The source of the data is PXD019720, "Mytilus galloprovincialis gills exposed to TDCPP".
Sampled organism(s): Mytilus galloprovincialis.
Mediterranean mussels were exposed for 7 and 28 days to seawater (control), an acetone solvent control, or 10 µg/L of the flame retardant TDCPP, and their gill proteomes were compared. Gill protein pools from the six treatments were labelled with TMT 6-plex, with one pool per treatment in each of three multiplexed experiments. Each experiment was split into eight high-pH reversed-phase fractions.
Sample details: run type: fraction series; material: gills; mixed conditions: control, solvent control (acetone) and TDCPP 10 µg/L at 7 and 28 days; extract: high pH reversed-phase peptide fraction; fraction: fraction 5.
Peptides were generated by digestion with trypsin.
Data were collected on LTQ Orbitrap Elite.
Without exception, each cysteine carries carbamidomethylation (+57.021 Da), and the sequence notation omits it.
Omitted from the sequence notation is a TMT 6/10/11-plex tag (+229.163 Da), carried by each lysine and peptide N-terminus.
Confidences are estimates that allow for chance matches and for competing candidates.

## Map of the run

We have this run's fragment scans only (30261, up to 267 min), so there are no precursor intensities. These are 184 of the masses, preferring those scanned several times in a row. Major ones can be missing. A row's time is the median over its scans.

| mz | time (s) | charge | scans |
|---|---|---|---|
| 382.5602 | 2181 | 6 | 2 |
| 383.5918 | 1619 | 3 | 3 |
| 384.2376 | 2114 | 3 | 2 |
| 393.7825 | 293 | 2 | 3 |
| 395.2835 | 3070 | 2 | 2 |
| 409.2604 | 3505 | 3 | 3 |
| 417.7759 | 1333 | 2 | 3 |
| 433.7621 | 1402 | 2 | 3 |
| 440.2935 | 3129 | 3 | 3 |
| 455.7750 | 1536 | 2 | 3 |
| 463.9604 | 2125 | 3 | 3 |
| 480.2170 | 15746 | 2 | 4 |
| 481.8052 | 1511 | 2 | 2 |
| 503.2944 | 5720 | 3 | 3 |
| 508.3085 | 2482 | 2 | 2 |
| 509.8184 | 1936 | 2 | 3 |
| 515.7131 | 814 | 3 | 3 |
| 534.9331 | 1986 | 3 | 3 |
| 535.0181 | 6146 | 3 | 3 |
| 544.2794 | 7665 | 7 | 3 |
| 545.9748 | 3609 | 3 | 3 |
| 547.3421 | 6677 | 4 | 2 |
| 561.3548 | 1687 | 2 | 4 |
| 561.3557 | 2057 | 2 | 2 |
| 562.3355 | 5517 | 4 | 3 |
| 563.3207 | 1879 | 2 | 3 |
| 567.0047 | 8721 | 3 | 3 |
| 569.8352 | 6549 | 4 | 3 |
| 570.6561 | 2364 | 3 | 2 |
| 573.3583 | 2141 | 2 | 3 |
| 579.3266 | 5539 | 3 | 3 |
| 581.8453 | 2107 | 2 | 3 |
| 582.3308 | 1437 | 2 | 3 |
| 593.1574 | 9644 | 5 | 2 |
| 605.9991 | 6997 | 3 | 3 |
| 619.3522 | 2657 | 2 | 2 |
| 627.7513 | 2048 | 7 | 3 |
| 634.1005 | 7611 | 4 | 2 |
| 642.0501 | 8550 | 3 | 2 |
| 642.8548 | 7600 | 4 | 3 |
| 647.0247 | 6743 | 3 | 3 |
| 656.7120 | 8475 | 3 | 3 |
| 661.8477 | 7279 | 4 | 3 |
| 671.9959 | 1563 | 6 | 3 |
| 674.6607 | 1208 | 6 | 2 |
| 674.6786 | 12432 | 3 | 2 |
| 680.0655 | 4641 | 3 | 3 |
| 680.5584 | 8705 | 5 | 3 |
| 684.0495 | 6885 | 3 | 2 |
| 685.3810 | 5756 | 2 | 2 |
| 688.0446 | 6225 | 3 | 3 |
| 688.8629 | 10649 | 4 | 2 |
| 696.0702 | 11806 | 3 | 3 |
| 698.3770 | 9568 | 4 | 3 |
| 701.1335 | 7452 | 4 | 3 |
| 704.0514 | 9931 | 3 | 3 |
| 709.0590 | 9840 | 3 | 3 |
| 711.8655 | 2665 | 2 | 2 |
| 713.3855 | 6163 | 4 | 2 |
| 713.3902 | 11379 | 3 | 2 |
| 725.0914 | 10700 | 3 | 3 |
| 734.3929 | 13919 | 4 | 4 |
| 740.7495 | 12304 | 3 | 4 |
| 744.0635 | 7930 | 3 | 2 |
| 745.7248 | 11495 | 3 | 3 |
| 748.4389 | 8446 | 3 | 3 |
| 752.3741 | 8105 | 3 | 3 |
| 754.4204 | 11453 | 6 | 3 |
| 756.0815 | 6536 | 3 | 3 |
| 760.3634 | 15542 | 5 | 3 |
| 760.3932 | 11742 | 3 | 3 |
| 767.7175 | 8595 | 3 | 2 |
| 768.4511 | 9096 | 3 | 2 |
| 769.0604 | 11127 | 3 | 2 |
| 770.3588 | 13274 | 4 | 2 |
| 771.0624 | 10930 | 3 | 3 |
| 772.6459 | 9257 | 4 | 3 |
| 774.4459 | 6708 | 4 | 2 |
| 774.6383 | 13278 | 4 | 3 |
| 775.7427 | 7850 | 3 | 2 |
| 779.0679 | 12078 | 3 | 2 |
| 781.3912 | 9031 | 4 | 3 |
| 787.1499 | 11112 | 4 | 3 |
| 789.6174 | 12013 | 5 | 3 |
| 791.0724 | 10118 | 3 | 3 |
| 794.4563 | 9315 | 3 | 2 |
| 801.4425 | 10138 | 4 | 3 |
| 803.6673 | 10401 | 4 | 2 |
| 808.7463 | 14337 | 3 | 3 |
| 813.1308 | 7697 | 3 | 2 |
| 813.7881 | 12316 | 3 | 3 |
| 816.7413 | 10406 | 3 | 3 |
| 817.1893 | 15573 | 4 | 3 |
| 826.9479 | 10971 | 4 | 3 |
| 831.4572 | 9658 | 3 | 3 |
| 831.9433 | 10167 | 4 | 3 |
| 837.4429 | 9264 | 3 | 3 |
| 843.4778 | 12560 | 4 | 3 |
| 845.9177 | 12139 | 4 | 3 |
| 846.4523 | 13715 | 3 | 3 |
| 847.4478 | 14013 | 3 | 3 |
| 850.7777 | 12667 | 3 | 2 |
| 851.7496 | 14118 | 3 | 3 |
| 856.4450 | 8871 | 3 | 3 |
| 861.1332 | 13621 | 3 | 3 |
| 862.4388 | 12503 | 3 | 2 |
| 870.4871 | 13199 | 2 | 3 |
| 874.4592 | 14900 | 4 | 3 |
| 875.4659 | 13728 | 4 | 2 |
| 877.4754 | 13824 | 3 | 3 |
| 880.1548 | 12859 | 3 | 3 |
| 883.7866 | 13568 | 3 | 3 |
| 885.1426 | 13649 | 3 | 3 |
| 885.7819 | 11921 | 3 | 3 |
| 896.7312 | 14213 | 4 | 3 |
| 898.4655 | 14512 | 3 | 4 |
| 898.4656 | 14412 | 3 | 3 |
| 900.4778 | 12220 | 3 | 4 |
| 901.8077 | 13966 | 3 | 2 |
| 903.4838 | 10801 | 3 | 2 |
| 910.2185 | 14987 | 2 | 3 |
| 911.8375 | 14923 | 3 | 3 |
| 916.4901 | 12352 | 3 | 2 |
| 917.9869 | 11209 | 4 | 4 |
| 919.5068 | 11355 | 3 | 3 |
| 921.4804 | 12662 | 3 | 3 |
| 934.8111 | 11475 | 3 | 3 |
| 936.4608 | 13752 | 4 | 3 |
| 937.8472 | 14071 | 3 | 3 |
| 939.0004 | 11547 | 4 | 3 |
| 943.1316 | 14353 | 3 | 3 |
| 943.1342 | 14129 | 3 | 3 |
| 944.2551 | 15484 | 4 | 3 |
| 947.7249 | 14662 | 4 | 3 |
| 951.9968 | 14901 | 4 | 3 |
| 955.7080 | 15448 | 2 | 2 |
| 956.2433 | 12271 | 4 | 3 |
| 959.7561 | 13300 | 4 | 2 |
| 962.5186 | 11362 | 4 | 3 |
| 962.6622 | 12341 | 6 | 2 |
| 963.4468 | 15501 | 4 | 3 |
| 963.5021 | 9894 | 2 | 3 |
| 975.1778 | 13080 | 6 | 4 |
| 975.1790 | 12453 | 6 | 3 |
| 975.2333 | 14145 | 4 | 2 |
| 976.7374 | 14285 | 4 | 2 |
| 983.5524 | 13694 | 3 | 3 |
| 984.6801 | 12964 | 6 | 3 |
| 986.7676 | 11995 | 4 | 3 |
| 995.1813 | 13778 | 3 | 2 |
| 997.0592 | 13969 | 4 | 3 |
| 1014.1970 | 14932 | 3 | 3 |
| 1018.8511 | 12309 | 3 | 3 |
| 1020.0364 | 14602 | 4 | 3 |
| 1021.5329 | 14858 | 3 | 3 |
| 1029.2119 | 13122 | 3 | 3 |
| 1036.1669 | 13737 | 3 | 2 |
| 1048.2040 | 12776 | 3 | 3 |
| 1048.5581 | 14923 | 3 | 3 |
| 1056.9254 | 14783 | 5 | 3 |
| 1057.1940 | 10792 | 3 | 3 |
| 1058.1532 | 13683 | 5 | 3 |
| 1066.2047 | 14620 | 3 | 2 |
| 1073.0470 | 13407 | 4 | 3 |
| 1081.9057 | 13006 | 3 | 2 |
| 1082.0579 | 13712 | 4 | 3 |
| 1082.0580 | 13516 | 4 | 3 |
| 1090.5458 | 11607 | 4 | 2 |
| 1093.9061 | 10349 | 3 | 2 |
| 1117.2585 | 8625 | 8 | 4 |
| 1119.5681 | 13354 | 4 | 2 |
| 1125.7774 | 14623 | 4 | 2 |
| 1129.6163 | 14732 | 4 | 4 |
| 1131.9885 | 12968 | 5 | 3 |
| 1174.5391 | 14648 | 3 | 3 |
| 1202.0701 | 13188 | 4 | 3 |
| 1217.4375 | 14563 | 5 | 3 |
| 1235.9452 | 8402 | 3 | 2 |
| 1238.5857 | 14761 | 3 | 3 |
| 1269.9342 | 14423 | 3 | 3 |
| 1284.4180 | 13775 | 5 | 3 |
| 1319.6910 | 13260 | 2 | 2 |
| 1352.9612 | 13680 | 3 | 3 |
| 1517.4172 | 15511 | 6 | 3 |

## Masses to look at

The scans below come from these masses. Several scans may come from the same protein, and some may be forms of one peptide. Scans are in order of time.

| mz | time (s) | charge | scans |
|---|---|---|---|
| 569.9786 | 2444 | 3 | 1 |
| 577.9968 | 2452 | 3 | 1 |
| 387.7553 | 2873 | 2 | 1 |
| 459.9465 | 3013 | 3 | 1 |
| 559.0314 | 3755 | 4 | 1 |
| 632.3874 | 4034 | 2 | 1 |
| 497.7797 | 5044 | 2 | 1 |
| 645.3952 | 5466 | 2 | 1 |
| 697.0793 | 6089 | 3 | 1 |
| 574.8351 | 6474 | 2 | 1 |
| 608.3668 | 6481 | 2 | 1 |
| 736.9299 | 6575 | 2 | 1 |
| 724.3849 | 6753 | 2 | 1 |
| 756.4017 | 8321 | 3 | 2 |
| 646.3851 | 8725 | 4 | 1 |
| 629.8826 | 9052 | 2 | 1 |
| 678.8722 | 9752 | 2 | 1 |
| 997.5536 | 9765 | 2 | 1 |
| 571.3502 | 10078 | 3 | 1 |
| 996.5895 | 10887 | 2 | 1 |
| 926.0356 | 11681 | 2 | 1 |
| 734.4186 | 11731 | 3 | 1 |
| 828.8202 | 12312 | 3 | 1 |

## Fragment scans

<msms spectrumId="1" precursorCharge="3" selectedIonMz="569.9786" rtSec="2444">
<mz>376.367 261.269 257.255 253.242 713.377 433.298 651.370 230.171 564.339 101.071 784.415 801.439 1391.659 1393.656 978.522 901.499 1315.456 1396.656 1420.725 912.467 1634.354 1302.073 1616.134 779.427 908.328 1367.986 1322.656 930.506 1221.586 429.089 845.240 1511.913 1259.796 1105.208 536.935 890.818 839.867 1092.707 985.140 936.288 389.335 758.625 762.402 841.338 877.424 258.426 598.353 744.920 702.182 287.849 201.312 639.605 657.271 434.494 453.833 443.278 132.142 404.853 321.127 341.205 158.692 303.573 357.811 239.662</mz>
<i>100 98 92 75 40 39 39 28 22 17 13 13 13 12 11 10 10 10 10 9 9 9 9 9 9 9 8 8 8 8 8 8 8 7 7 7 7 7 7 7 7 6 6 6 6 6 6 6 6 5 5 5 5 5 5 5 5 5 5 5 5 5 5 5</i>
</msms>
Best candidate: TRQDAQQSMGK - confident
Peak identities: 101.071: imm(Q), 230.171: tag ion, 433.298: y2+, 564.339: y3+, 598.353: b3-NH3+, 651.370: y4+, 713.377: b4-NH3+, 762.402: y5-NH3+, 779.427: y5+, 784.415: b5-NH3+, 801.439: b5+, 912.467: b6-NH3+, 978.522: y7+

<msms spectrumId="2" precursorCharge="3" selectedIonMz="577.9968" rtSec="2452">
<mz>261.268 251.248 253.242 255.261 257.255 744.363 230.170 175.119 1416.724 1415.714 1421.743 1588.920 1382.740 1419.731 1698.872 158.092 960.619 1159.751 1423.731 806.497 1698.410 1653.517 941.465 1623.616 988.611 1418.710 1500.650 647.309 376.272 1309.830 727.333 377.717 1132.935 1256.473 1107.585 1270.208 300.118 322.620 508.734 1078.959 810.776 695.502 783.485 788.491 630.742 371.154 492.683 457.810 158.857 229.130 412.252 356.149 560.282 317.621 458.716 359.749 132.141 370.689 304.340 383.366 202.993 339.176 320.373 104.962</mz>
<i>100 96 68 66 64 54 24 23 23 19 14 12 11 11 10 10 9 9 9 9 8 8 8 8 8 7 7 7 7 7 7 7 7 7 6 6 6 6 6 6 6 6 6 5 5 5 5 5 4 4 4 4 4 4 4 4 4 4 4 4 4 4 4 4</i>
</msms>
Best candidate: GKGSTVPSDAQAR - fairly confident
Peak identities: 158.092: y1-NH3+, 175.119: y1+, 229.130: y2-NH3+, 230.170: tag ion, 560.282: y5+, 647.309: y6+, 727.333: y7-NH3+, 744.363: y7+, 788.491: b4+, 960.619: a6+, 988.611: b6+

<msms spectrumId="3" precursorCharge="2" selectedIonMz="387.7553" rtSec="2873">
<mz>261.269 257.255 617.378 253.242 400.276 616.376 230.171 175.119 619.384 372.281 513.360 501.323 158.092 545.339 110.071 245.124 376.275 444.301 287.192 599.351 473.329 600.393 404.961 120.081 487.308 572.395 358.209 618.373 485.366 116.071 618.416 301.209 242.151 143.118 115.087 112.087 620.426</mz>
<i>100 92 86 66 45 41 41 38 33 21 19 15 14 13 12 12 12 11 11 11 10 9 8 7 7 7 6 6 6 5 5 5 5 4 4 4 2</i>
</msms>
Best candidate: none found

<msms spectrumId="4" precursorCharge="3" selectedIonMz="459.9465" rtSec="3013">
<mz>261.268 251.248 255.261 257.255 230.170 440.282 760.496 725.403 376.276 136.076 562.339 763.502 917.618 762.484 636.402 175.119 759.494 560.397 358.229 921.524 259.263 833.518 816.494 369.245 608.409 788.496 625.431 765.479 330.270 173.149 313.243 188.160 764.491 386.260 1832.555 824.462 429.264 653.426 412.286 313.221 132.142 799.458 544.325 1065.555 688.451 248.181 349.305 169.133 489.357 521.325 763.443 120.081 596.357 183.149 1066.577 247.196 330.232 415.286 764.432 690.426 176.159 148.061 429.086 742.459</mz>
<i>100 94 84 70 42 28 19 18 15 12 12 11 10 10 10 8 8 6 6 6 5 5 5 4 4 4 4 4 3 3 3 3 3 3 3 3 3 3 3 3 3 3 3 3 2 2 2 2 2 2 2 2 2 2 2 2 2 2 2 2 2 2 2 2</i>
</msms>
Best candidate: RAPVYKGE - fairly confident
Peak identities: 136.076: imm(Y), 148.061: y1+, 230.170: tag ion, 440.282: b2-NH3+, 544.325: y3-H2O+, 562.339: y3+, 625.431: a4+, 636.402: b4-NH3+, 653.426: b4+, 725.403: y4+, 788.496: a5+, 799.458: b5-NH3+, 816.494: b5+, 824.462: y5+, 921.524: y6+

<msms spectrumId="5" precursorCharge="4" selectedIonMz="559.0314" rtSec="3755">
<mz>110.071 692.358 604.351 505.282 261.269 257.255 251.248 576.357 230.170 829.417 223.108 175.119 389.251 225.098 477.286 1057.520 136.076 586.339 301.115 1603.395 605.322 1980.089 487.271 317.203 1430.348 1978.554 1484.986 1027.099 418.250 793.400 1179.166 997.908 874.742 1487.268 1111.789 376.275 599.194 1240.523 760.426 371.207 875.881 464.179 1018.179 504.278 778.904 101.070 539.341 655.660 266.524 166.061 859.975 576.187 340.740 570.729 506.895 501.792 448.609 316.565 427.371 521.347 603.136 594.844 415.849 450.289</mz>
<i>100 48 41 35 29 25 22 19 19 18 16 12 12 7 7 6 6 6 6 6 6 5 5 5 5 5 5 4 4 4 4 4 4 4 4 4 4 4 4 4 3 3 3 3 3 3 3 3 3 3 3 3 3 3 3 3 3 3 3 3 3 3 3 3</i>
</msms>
Best candidate: STSVHSYGQDIHSTDTLR - confident
Peak identities: 101.070: imm(Q), 110.071: imm(H), 136.076: imm(Y), 175.119: y1+, 225.098: internal-HS, 230.170: tag ion, 301.115: internal-GQD, 317.203: b1+, 371.207: b5++, 389.251: y3+, 418.250: b2+, 464.179: internal-YGQD, 477.286: a3+, 487.271: b3-H2O+, 504.278: y4+, 505.282: b3+, 576.357: a4+, 586.339: b4-H2O+, 604.351: b4+, 605.322: y5+, 692.358: y6+, 829.417: y7+, 1057.520: y9+

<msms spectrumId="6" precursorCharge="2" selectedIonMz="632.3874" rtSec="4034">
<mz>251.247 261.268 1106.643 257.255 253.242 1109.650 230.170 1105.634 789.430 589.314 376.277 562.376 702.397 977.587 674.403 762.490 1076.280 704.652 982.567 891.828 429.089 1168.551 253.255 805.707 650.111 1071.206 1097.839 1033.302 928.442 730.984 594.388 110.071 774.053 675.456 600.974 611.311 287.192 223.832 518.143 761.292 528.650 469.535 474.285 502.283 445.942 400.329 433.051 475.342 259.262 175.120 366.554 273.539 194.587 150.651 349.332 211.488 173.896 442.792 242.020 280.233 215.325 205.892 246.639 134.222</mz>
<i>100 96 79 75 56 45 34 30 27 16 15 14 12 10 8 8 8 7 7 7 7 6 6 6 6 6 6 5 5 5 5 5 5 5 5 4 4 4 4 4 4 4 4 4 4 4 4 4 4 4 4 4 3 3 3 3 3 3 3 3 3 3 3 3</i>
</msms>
Best candidate: GSQSISVK - fairly confident
Peak identities: 230.170: tag ion, 287.192: b1+, 376.277: y1+, 474.285: a3+, 475.342: y2+, 502.283: b3+, 562.376: y3+, 589.314: b4+, 674.403: a5+, 675.456: y4+, 702.397: b5+, 762.490: y5+, 789.430: b6+, 977.587: y7+

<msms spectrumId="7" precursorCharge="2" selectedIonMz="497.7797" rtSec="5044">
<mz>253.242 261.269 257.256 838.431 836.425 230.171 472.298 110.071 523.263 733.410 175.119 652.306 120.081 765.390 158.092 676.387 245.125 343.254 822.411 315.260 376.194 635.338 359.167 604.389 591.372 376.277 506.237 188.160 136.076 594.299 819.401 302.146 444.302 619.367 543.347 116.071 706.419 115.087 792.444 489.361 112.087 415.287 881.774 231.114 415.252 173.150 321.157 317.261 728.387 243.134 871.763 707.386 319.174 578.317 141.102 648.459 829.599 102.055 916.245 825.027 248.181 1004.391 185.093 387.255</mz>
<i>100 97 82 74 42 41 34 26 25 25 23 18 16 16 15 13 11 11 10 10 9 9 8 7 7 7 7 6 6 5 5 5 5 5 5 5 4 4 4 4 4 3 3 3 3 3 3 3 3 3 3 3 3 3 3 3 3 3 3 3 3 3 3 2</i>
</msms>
Best candidate: LEFGGSR - confident
Peak identities: 102.055: imm(E), 112.087: imm(R-NH3), 120.081: imm(F), 158.092: y1-NH3+, 175.119: y1+, 230.171: tag ion, 245.125: y2-NH3+, 302.146: y3-NH3+, 315.260: a1+, 319.174: y3+, 343.254: b1+, 359.167: y4-NH3+, 376.194: y4+, 444.302: a2+, 472.298: b2+, 506.237: y5-NH3+, 523.263: y5+, 591.372: a3+, 619.367: b3+, 652.306: y6+, 676.387: b4+, 733.410: b5+

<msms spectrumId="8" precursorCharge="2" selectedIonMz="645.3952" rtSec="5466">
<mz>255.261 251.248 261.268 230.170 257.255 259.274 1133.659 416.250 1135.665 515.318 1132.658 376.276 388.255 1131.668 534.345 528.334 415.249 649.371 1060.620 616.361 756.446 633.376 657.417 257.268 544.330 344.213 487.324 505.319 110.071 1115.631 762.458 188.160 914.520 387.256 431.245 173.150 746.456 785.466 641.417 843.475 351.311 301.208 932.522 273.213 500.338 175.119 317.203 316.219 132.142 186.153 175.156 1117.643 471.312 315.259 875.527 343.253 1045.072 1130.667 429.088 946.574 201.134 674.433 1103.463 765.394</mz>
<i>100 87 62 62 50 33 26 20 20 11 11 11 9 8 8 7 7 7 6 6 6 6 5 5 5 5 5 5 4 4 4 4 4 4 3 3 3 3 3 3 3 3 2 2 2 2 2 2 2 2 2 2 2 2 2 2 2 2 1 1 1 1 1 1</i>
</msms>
Best candidate: NALIDSAK - fairly confident
Peak identities: 230.170: tag ion, 316.219: a1+, 344.213: b1+, 376.276: y1+, 387.256: a2+, 415.249: b2+, 500.338: a3+, 528.334: b3+, 534.345: y3+, 641.417: b4+, 649.371: y4+, 756.446: b5+, 762.458: y5+, 843.475: b6+, 914.520: b7+, 946.574: y7+

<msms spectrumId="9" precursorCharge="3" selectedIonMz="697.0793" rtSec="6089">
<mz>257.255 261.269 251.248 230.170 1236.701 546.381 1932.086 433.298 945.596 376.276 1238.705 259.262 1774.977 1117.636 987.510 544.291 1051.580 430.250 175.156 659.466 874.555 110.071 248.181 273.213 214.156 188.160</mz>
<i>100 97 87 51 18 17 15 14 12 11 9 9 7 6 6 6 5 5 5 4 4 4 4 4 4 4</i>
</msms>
Best candidate: AENAKGDANTILGK - confident
Peak identities: 230.170: tag ion, 273.213: a1+, 376.276: y1+, 430.250: b2+, 433.298: y2+, 544.291: b3+, 546.381: y3+, 659.466: y4+, 874.555: y6+, 945.596: y7+, 1117.636: y9+

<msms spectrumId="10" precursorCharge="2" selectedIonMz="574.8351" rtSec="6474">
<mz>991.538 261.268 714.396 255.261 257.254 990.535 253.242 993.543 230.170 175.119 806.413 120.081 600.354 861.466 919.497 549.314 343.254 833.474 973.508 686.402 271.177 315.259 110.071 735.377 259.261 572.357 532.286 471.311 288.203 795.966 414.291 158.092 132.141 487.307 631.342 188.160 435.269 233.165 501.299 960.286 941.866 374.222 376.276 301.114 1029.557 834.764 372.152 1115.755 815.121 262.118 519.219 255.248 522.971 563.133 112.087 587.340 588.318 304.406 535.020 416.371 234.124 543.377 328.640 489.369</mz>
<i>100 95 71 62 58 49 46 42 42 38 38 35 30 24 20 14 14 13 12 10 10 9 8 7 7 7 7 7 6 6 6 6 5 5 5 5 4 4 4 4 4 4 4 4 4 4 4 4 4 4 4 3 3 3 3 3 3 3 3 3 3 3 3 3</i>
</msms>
Best candidate: LAGENFIR - confident
Peak identities: 112.087: imm(R-NH3), 120.081: imm(F), 158.092: y1-NH3+, 175.119: y1+, 230.170: tag ion, 271.177: y2-NH3+, 288.203: y2+, 301.114: internal-GEN, 315.259: a1+, 343.254: b1+, 372.152: internal-AGEN, 414.291: b2+, 435.269: y3+, 471.311: b3+, 532.286: y4-NH3+, 549.314: y4+, 572.357: a4+, 600.354: b4+, 686.402: a5+, 714.396: b5+, 735.377: y6+, 806.413: y7+, 833.474: a6+, 861.466: b6+

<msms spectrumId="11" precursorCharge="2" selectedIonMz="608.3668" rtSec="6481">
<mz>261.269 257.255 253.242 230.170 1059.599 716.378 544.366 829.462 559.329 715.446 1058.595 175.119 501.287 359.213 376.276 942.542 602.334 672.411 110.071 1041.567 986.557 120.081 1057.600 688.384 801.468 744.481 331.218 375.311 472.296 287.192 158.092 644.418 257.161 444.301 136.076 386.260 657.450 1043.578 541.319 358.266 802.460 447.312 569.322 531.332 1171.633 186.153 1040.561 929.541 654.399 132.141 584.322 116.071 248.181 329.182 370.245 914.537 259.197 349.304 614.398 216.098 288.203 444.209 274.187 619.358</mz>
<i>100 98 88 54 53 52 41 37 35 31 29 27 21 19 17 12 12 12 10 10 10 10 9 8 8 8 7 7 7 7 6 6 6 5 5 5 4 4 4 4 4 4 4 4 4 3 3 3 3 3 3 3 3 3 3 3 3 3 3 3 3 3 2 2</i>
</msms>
Best candidate: GVDTNLLVR - confident
Peak identities: 158.092: y1-NH3+, 175.119: y1+, 230.170: tag ion, 257.161: y2-NH3+, 259.197: a1+, 274.187: y2+, 287.192: b1+, 329.182: internal-TNL, 358.266: a2+, 370.245: y3-NH3+, 386.260: b2+, 444.209: internal-DTNL, 501.287: b3+, 584.322: b4-H2O+, 602.334: b4+, 614.398: y5+, 688.384: a5+, 715.446: y6+, 716.378: b5+, 801.468: a6+, 829.462: b6+, 929.541: y8+, 942.542: b7+

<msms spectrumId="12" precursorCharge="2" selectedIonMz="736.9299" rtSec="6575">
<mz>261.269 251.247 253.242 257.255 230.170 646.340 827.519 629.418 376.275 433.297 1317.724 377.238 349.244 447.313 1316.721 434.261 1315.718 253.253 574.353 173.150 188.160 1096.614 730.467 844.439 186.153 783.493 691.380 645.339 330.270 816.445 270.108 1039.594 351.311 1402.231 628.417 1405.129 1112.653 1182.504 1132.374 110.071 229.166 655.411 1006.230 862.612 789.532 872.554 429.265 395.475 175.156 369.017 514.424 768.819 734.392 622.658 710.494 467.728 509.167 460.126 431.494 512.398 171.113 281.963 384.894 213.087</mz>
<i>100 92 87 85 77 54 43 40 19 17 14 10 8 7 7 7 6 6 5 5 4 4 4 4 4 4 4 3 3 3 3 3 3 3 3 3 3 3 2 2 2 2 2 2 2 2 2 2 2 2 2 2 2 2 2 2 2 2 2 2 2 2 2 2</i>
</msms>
Best candidate: FGPDPTPVGK - confident
Peak identities: 230.170: tag ion, 270.108: internal-GPD, 349.244: a1+, 376.275: y1+, 377.238: b1+, 433.297: y2+, 434.261: b2+, 629.418: y4+, 646.340: b4+, 730.467: y5+, 816.445: a6+, 827.519: y6+, 844.439: b6+, 1039.594: y8+, 1096.614: y9+

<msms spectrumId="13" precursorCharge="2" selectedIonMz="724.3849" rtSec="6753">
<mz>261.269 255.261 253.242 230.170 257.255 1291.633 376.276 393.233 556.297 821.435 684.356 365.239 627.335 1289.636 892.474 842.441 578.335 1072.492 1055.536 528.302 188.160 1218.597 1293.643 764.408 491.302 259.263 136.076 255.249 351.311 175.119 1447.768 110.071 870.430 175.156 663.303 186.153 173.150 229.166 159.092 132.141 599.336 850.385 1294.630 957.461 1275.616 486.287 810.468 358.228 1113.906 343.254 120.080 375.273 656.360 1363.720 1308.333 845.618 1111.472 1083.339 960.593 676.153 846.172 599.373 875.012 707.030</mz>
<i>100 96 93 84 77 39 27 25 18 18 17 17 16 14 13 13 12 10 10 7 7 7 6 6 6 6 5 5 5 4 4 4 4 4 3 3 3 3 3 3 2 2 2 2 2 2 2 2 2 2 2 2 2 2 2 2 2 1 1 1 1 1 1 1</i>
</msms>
Best candidate: YYAGWSDK - confident
Peak identities: 136.076: imm(Y), 159.092: imm(W), 230.170: tag ion, 365.239: a1+, 376.276: y1+, 393.233: b1+, 491.302: y2+, 528.302: a2+, 556.297: b2+, 578.335: y3+, 599.336: a3+, 627.335: b3+, 656.360: a4+, 684.356: b4+, 764.408: y4+, 821.435: y5+, 842.441: a5+, 870.430: b5+, 892.474: y6+, 957.461: b6+, 1055.536: y7+, 1072.492: b7+, 1447.768: prec+

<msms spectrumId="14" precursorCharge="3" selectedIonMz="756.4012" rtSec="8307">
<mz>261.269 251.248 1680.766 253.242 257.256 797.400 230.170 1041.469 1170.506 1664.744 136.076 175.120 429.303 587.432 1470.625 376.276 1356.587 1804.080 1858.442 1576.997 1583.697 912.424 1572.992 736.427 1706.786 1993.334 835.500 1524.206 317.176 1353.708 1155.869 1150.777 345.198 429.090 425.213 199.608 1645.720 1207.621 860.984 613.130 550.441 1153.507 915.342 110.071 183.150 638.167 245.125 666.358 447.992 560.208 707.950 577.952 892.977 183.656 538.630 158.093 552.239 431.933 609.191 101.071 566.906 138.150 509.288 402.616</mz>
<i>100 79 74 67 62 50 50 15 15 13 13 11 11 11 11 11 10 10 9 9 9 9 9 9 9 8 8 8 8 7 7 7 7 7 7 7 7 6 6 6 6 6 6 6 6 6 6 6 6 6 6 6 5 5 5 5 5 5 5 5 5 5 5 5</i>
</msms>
Best candidate: KPLNWEEDMQLYSR - confident
Peak identities: 101.071: imm(Q), 136.076: imm(Y), 158.093: y1-NH3+, 175.120: y1+, 230.170: tag ion, 245.125: y2-NH3+, 425.213: y3+, 587.432: b1+, 666.358: y5+, 797.400: y6+, 912.424: y7+, 1041.469: y8+, 1170.506: y9+, 1356.587: y10+, 1470.625: y11+, 1583.697: y12+, 1680.766: y13+

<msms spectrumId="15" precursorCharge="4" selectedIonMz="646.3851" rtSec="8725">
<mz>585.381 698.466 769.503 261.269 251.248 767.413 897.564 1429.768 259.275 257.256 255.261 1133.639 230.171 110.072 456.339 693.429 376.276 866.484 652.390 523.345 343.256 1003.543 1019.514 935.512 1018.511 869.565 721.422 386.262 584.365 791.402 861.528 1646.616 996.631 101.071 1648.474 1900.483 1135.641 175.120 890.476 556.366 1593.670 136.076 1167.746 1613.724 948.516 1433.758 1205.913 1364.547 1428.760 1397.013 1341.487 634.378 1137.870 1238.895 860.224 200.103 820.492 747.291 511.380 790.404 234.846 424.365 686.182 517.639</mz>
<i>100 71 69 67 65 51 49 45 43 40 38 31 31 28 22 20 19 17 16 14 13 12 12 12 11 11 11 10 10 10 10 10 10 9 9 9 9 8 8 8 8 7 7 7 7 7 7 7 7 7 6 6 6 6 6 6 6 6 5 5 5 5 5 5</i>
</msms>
Best candidate: LLEIAQVPKEHVDEFK - confident
Peak identities: 101.071: imm(Q), 110.072: imm(H), 200.103: internal-AQ, 230.171: tag ion, 343.256: b1+, 376.276: y1+, 456.339: b2+, 523.345: y2+, 584.365: internal-PKE, 585.381: b3+, 634.378: y3-H2O+, 652.390: y3+, 698.466: b4+, 721.422: internal-PKEH, 767.413: y4+, 769.503: b5+, 820.492: internal-PKEHV, 866.484: y5+, 869.565: a6+, 897.564: b6+, 935.512: internal-PKEHVD, 996.631: b7+, 1003.543: y6+

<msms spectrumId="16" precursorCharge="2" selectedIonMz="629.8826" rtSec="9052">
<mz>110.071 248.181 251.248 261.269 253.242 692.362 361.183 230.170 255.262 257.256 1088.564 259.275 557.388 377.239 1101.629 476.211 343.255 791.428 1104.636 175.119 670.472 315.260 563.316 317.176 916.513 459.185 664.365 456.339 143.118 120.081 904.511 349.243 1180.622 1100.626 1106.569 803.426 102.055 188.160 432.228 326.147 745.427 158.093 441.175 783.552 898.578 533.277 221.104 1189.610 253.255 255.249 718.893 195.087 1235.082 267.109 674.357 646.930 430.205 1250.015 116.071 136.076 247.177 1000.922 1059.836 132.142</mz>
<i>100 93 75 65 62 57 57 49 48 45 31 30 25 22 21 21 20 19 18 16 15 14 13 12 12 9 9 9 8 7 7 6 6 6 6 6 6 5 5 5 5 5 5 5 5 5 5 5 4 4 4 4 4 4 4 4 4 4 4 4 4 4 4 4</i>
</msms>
Best candidate: ILTLIN(deam)GER - confident
Peak identities: 102.055: imm(E), 158.093: y1-NH3+, 175.119: y1+, 230.170: tag ion, 315.260: a1+, 343.255: b1+, 361.183: y3+, 456.339: b2+, 459.185: y4-NH3+, 476.211: y4+, 557.388: b3+, 670.472: b4+, 783.552: b5+, 803.426: y7+, 898.578: b6+, 916.513: y8+

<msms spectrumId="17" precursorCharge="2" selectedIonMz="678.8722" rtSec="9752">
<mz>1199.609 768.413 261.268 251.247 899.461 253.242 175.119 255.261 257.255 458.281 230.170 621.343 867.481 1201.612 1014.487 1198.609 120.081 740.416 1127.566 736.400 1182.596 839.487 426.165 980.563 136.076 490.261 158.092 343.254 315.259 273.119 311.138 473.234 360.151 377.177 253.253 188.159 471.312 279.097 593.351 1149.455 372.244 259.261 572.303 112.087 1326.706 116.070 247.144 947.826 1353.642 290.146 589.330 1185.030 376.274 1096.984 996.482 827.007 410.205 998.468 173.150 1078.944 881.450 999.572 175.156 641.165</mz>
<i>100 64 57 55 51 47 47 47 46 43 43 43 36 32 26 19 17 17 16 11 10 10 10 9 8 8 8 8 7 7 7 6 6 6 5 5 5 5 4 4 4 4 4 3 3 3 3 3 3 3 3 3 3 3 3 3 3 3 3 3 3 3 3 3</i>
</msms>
Best candidate: LDYFVLSDR - confident
Peak identities: 112.087: imm(R-NH3), 120.081: imm(F), 136.076: imm(Y), 158.092: y1-NH3+, 175.119: y1+, 230.170: tag ion, 247.144: internal-FV, 273.119: y2-NH3+, 279.097: internal-DY, 290.146: y2+, 311.138: internal-YF, 315.259: a1+, 343.254: b1+, 360.151: y3-NH3+, 377.177: y3+, 410.205: internal-YFV, 426.165: internal-DYF, 458.281: b2+, 473.234: y4-NH3+, 490.261: y4+, 572.303: y5-NH3+, 589.330: y5+, 593.351: a3+, 621.343: b3+, 736.400: y6+, 740.416: a4+, 768.413: b4+, 839.487: a5+, 867.481: b5+, 881.450: y7-H2O+, 899.461: y7+, 980.563: b6+, 996.482: y8-H2O+, 1014.487: y8+

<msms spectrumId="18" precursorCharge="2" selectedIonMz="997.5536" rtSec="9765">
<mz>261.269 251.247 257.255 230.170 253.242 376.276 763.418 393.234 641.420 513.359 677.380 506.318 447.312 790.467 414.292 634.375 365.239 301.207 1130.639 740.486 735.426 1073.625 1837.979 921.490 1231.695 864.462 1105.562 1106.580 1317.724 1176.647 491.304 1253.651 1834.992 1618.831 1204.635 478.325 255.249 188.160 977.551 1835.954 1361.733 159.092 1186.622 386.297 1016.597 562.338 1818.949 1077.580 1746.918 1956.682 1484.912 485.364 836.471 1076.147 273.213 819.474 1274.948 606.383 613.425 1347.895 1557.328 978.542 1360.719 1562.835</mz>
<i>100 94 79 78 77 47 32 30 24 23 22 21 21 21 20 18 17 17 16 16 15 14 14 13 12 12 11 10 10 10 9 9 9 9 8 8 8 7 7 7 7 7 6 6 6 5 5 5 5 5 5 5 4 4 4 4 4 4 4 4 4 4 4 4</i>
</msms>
Best candidate: YLQETGPSVLWDK - confident
Peak identities: 159.092: imm(W), 230.170: tag ion, 365.239: a1+, 376.276: y1+, 393.234: b1+, 478.325: a2+, 491.304: y2+, 506.318: b2+, 606.383: a3+, 634.375: b3+, 677.380: y3+, 735.426: a4+, 763.418: b4+, 790.467: y4+, 836.471: a5+, 864.462: b5+, 921.490: b6+, 1073.625: y7+, 1077.580: a8+, 1105.562: b8+, 1130.639: y8+, 1176.647: a9+, 1186.622: b9-H2O+, 1204.635: b9+, 1231.695: y9+, 1317.724: b10+, 1360.719: y10+, 1618.831: b12+

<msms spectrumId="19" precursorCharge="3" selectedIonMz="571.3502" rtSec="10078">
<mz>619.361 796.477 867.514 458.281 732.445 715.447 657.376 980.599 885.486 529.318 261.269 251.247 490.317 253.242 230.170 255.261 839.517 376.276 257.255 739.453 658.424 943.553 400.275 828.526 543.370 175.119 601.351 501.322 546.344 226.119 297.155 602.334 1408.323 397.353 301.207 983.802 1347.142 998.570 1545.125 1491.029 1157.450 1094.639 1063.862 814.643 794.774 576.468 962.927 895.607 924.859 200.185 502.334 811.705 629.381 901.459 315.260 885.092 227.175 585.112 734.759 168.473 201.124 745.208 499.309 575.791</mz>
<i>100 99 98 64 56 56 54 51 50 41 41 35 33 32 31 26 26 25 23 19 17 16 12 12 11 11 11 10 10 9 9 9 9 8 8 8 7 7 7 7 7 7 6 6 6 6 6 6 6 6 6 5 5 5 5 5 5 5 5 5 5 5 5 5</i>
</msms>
Best candidate: IDIPAGALLENK - confident
Peak identities: 226.119: internal-PAG, 227.175: internal-LL, 230.170: tag ion, 297.155: internal-PAGA, 315.260: a1+, 376.276: y1+, 458.281: b2+, 490.317: y2+, 543.370: a3+, 601.351: y3-H2O+, 602.334: y3-NH3+, 619.361: y3+, 732.445: y4+, 739.453: b5+, 796.477: b6+, 839.517: a7+, 867.514: b7+, 980.599: b8+

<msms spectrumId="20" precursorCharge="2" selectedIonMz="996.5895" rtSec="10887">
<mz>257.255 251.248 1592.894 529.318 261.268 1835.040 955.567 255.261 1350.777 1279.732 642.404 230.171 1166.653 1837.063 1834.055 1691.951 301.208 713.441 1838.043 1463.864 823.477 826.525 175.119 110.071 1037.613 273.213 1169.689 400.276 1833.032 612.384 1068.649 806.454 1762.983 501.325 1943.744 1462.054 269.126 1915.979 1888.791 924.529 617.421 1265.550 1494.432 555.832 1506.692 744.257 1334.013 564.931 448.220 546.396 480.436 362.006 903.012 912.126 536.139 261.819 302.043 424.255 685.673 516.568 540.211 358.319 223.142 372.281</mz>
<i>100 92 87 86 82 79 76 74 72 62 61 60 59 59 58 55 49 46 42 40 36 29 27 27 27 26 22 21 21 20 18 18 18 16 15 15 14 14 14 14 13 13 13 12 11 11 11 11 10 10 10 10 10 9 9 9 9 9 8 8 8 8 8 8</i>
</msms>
Best candidate: AVELALEITPNGPVALR - confident
Peak identities: 175.119: y1+, 230.171: tag ion, 269.126: internal-PNG, 273.213: a1+, 301.208: b1+, 372.281: a2+, 400.276: b2+, 501.325: a3+, 529.318: b3+, 612.384: y6+, 642.404: b4+, 713.441: b5+, 806.454: y8-NH3+, 823.477: y8+, 826.525: b6+, 924.529: y9+, 955.567: b7+, 1037.613: y10+, 1068.649: b8+, 1166.653: y11+, 1169.689: b9+, 1279.732: y12+, 1350.777: y13+, 1463.864: y14+, 1592.894: y15+

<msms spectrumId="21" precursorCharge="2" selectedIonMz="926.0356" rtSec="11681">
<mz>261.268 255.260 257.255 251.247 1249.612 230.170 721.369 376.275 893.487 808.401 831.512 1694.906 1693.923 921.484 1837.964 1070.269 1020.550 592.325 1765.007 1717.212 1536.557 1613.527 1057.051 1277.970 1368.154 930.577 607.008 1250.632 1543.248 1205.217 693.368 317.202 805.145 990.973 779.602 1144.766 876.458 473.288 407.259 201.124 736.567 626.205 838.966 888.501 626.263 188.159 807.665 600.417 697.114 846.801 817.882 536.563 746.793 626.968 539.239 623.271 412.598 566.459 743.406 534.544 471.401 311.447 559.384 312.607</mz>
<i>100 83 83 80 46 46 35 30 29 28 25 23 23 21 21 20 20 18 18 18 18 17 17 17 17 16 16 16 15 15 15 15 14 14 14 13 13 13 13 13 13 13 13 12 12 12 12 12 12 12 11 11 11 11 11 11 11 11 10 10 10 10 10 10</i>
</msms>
Best candidate: SQFESIVNDLIK - confident
Peak identities: 230.170: tag ion, 317.202: b1+, 376.275: y1+, 592.325: b3+, 721.369: b4+, 808.401: b5+, 831.512: y5+, 893.487: a6+, 921.484: b6+, 930.577: y6+, 1020.550: b7+, 1249.612: b9+

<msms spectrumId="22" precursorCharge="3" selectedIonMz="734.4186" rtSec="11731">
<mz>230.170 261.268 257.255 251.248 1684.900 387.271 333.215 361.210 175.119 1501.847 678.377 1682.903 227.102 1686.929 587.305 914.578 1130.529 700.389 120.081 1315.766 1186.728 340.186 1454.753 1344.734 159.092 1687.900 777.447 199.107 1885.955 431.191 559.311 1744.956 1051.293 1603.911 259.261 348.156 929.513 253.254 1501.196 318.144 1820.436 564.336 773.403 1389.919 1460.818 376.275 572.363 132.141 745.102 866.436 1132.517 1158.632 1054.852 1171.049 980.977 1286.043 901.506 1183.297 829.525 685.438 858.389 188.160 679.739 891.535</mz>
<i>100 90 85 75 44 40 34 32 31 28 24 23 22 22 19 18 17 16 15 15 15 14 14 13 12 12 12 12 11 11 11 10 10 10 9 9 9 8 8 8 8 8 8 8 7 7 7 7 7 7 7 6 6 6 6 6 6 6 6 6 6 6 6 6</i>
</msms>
Best candidate: MPELWEDIKVDVIR - confident
Peak identities: 159.092: imm(W), 175.119: y1+, 230.170: tag ion, 333.215: a1+, 340.186: internal-PEL, 361.210: b1+, 387.271: y3+, 559.311: a3+, 572.363: internal-KVD, 587.305: b3+, 700.389: b4+, 1130.529: b7+, 1186.728: y8+, 1315.766: y9+, 1501.847: y10+, 1682.903: b10-NH3+

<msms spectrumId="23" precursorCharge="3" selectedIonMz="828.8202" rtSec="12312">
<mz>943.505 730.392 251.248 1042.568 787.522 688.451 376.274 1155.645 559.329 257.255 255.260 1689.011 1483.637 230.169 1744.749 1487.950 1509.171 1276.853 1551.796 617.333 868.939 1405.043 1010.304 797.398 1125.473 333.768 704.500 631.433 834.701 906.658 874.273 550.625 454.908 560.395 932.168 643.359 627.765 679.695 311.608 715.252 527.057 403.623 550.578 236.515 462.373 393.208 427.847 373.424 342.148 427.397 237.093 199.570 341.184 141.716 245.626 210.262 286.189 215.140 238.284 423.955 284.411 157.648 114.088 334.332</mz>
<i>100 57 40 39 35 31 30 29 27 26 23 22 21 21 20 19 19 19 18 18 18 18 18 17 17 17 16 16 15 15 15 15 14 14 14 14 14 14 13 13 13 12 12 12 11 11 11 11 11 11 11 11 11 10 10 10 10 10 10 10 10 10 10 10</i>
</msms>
Best candidate: TLDNGVNVIQLETAVGAAIK - confident
Peak identities: 230.169: tag ion, 376.274: y1+, 559.329: b3+, 560.395: y3+, 631.433: y4+, 688.451: y5+, 730.392: b5+, 787.522: y6+, 943.505: b7+, 1042.568: b8+, 1155.645: b9+

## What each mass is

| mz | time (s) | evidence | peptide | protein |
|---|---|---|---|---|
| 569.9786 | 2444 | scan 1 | TRQDAQQSMGK | UTP--glucose-1-phosphate uridylyltransferase (A0A8B6ET33) |
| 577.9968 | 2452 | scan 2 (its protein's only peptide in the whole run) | GKGSTVPSDAQAR | LisH domain-containing protein (A0A8B6CVC7) (rests on one peptide) |
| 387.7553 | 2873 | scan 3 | unknown | - |
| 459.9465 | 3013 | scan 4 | RAPVYKGE | Methylglutaconyl-CoA hydratase (A0A8B6DNE4) |
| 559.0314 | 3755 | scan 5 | STSVHSYGQDIHSTDTLR | Protein phosphatase 1 regulatory subunit 32 (A0A8B6DUH0) |
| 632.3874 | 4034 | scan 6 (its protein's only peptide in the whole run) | GSQSISVK | Amidohydrolase 3 domain-containing protein (A0A8B6BQY8) (rests on one peptide) |
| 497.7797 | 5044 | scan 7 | LEFGGSR | Omega-crystallin (A0A8B6GTS1) |
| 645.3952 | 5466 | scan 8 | NALIDSAK | Dynein heavy chain, axonemal (A0A8B6G7V9) |
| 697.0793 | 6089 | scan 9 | AENAKGDANTILGK | Laminin, beta 1 (A0A8B6D042) |
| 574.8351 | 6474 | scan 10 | LAGENFIR | Dipeptidase (A0A8B6DQE9) |
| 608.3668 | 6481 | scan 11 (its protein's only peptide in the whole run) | GVDTNLLVR | Fibulin-1 (A0A8B6GX54) (rests on one peptide) |
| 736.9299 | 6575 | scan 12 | FGPDPTPVGK | Protein phosphatase 1 regulatory subunit 32 (A0A8B6DUH0) |
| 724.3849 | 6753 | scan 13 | YYAGWSDK | Omega-crystallin (A0A8B6GTS1) |
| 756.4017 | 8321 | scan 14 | KPLNWEEDMQLYSR | Ciliogenesis-associated TTC17-interacting protein (A0A8B6ELN6) |
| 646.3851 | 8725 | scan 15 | LLEIAQVPKEHVDEFK | UTP--glucose-1-phosphate uridylyltransferase (A0A8B6ET33) |
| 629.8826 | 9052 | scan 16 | ILTLIN(deam)GER | Dynein heavy chain, axonemal (A0A8B6G7V9) |
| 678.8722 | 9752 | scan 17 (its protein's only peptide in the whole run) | LDYFVLSDR | DNA-(apurinic or apyrimidinic site) endonuclease (A0A8B6E5F8) (rests on one peptide) |
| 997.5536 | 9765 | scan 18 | YLQETGPSVLWDK | UTP--glucose-1-phosphate uridylyltransferase (A0A8B6ET33) |
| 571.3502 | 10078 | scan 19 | IDIPAGALLENK | UTP--glucose-1-phosphate uridylyltransferase (A0A8B6ET33) |
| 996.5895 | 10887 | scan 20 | AVELALEITPNGPVALR | Methylglutaconyl-CoA hydratase (A0A8B6DNE4) |
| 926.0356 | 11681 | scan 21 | SQFESIVNDLIK | Molecular chaperone DnaK (A0A8B6FW92) |
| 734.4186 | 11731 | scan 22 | MPELWEDIKVDVIR | Laminin, beta 1 (A0A8B6D042) |
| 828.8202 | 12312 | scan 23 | TLDNGVNVIQLETAVGAAIK | UTP--glucose-1-phosphate uridylyltransferase (A0A8B6ET33) |

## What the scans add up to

- Scans 1, 15, 18, 19 and 23: 5 peptides of UTP--glucose-1-phosphate uridylyltransferase (MGAL_10B071031, A0A8B6ET33). These scans cover residues 39-49, 80-92, 314-329, 368-387 and 496-507 of its 518 residues.
- Scans 4 and 20: 2 peptides of Methylglutaconyl-CoA hydratase (MGAL_10B074848, A0A8B6DNE4). These scans cover residues 235-251 and 296-303 of its 303 residues.
- Scans 5 and 12: 2 peptides of Protein phosphatase 1 regulatory subunit 32 (MGAL_10B083336, A0A8B6DUH0). These scans cover residues 378-387 and 408-425 of its 458 residues.
- Scans 7 and 13: 2 peptides of Omega-crystallin (MGAL_10B070892, A0A8B6GTS1). These scans cover residues 126-133 and 362-368 of its 495 residues.
- Scans 8 and 16: 2 peptides of Dynein heavy chain, axonemal (MGAL_10B088269, A0A8B6G7V9). These scans cover residues 862-870 and 1532-1539 of its 1805 residues.
- Scans 9 and 22: 2 peptides of Laminin, beta 1 (MGAL_10B068290, A0A8B6D042). These scans cover residues 614-627 and 1553-1566 of its 1761 residues.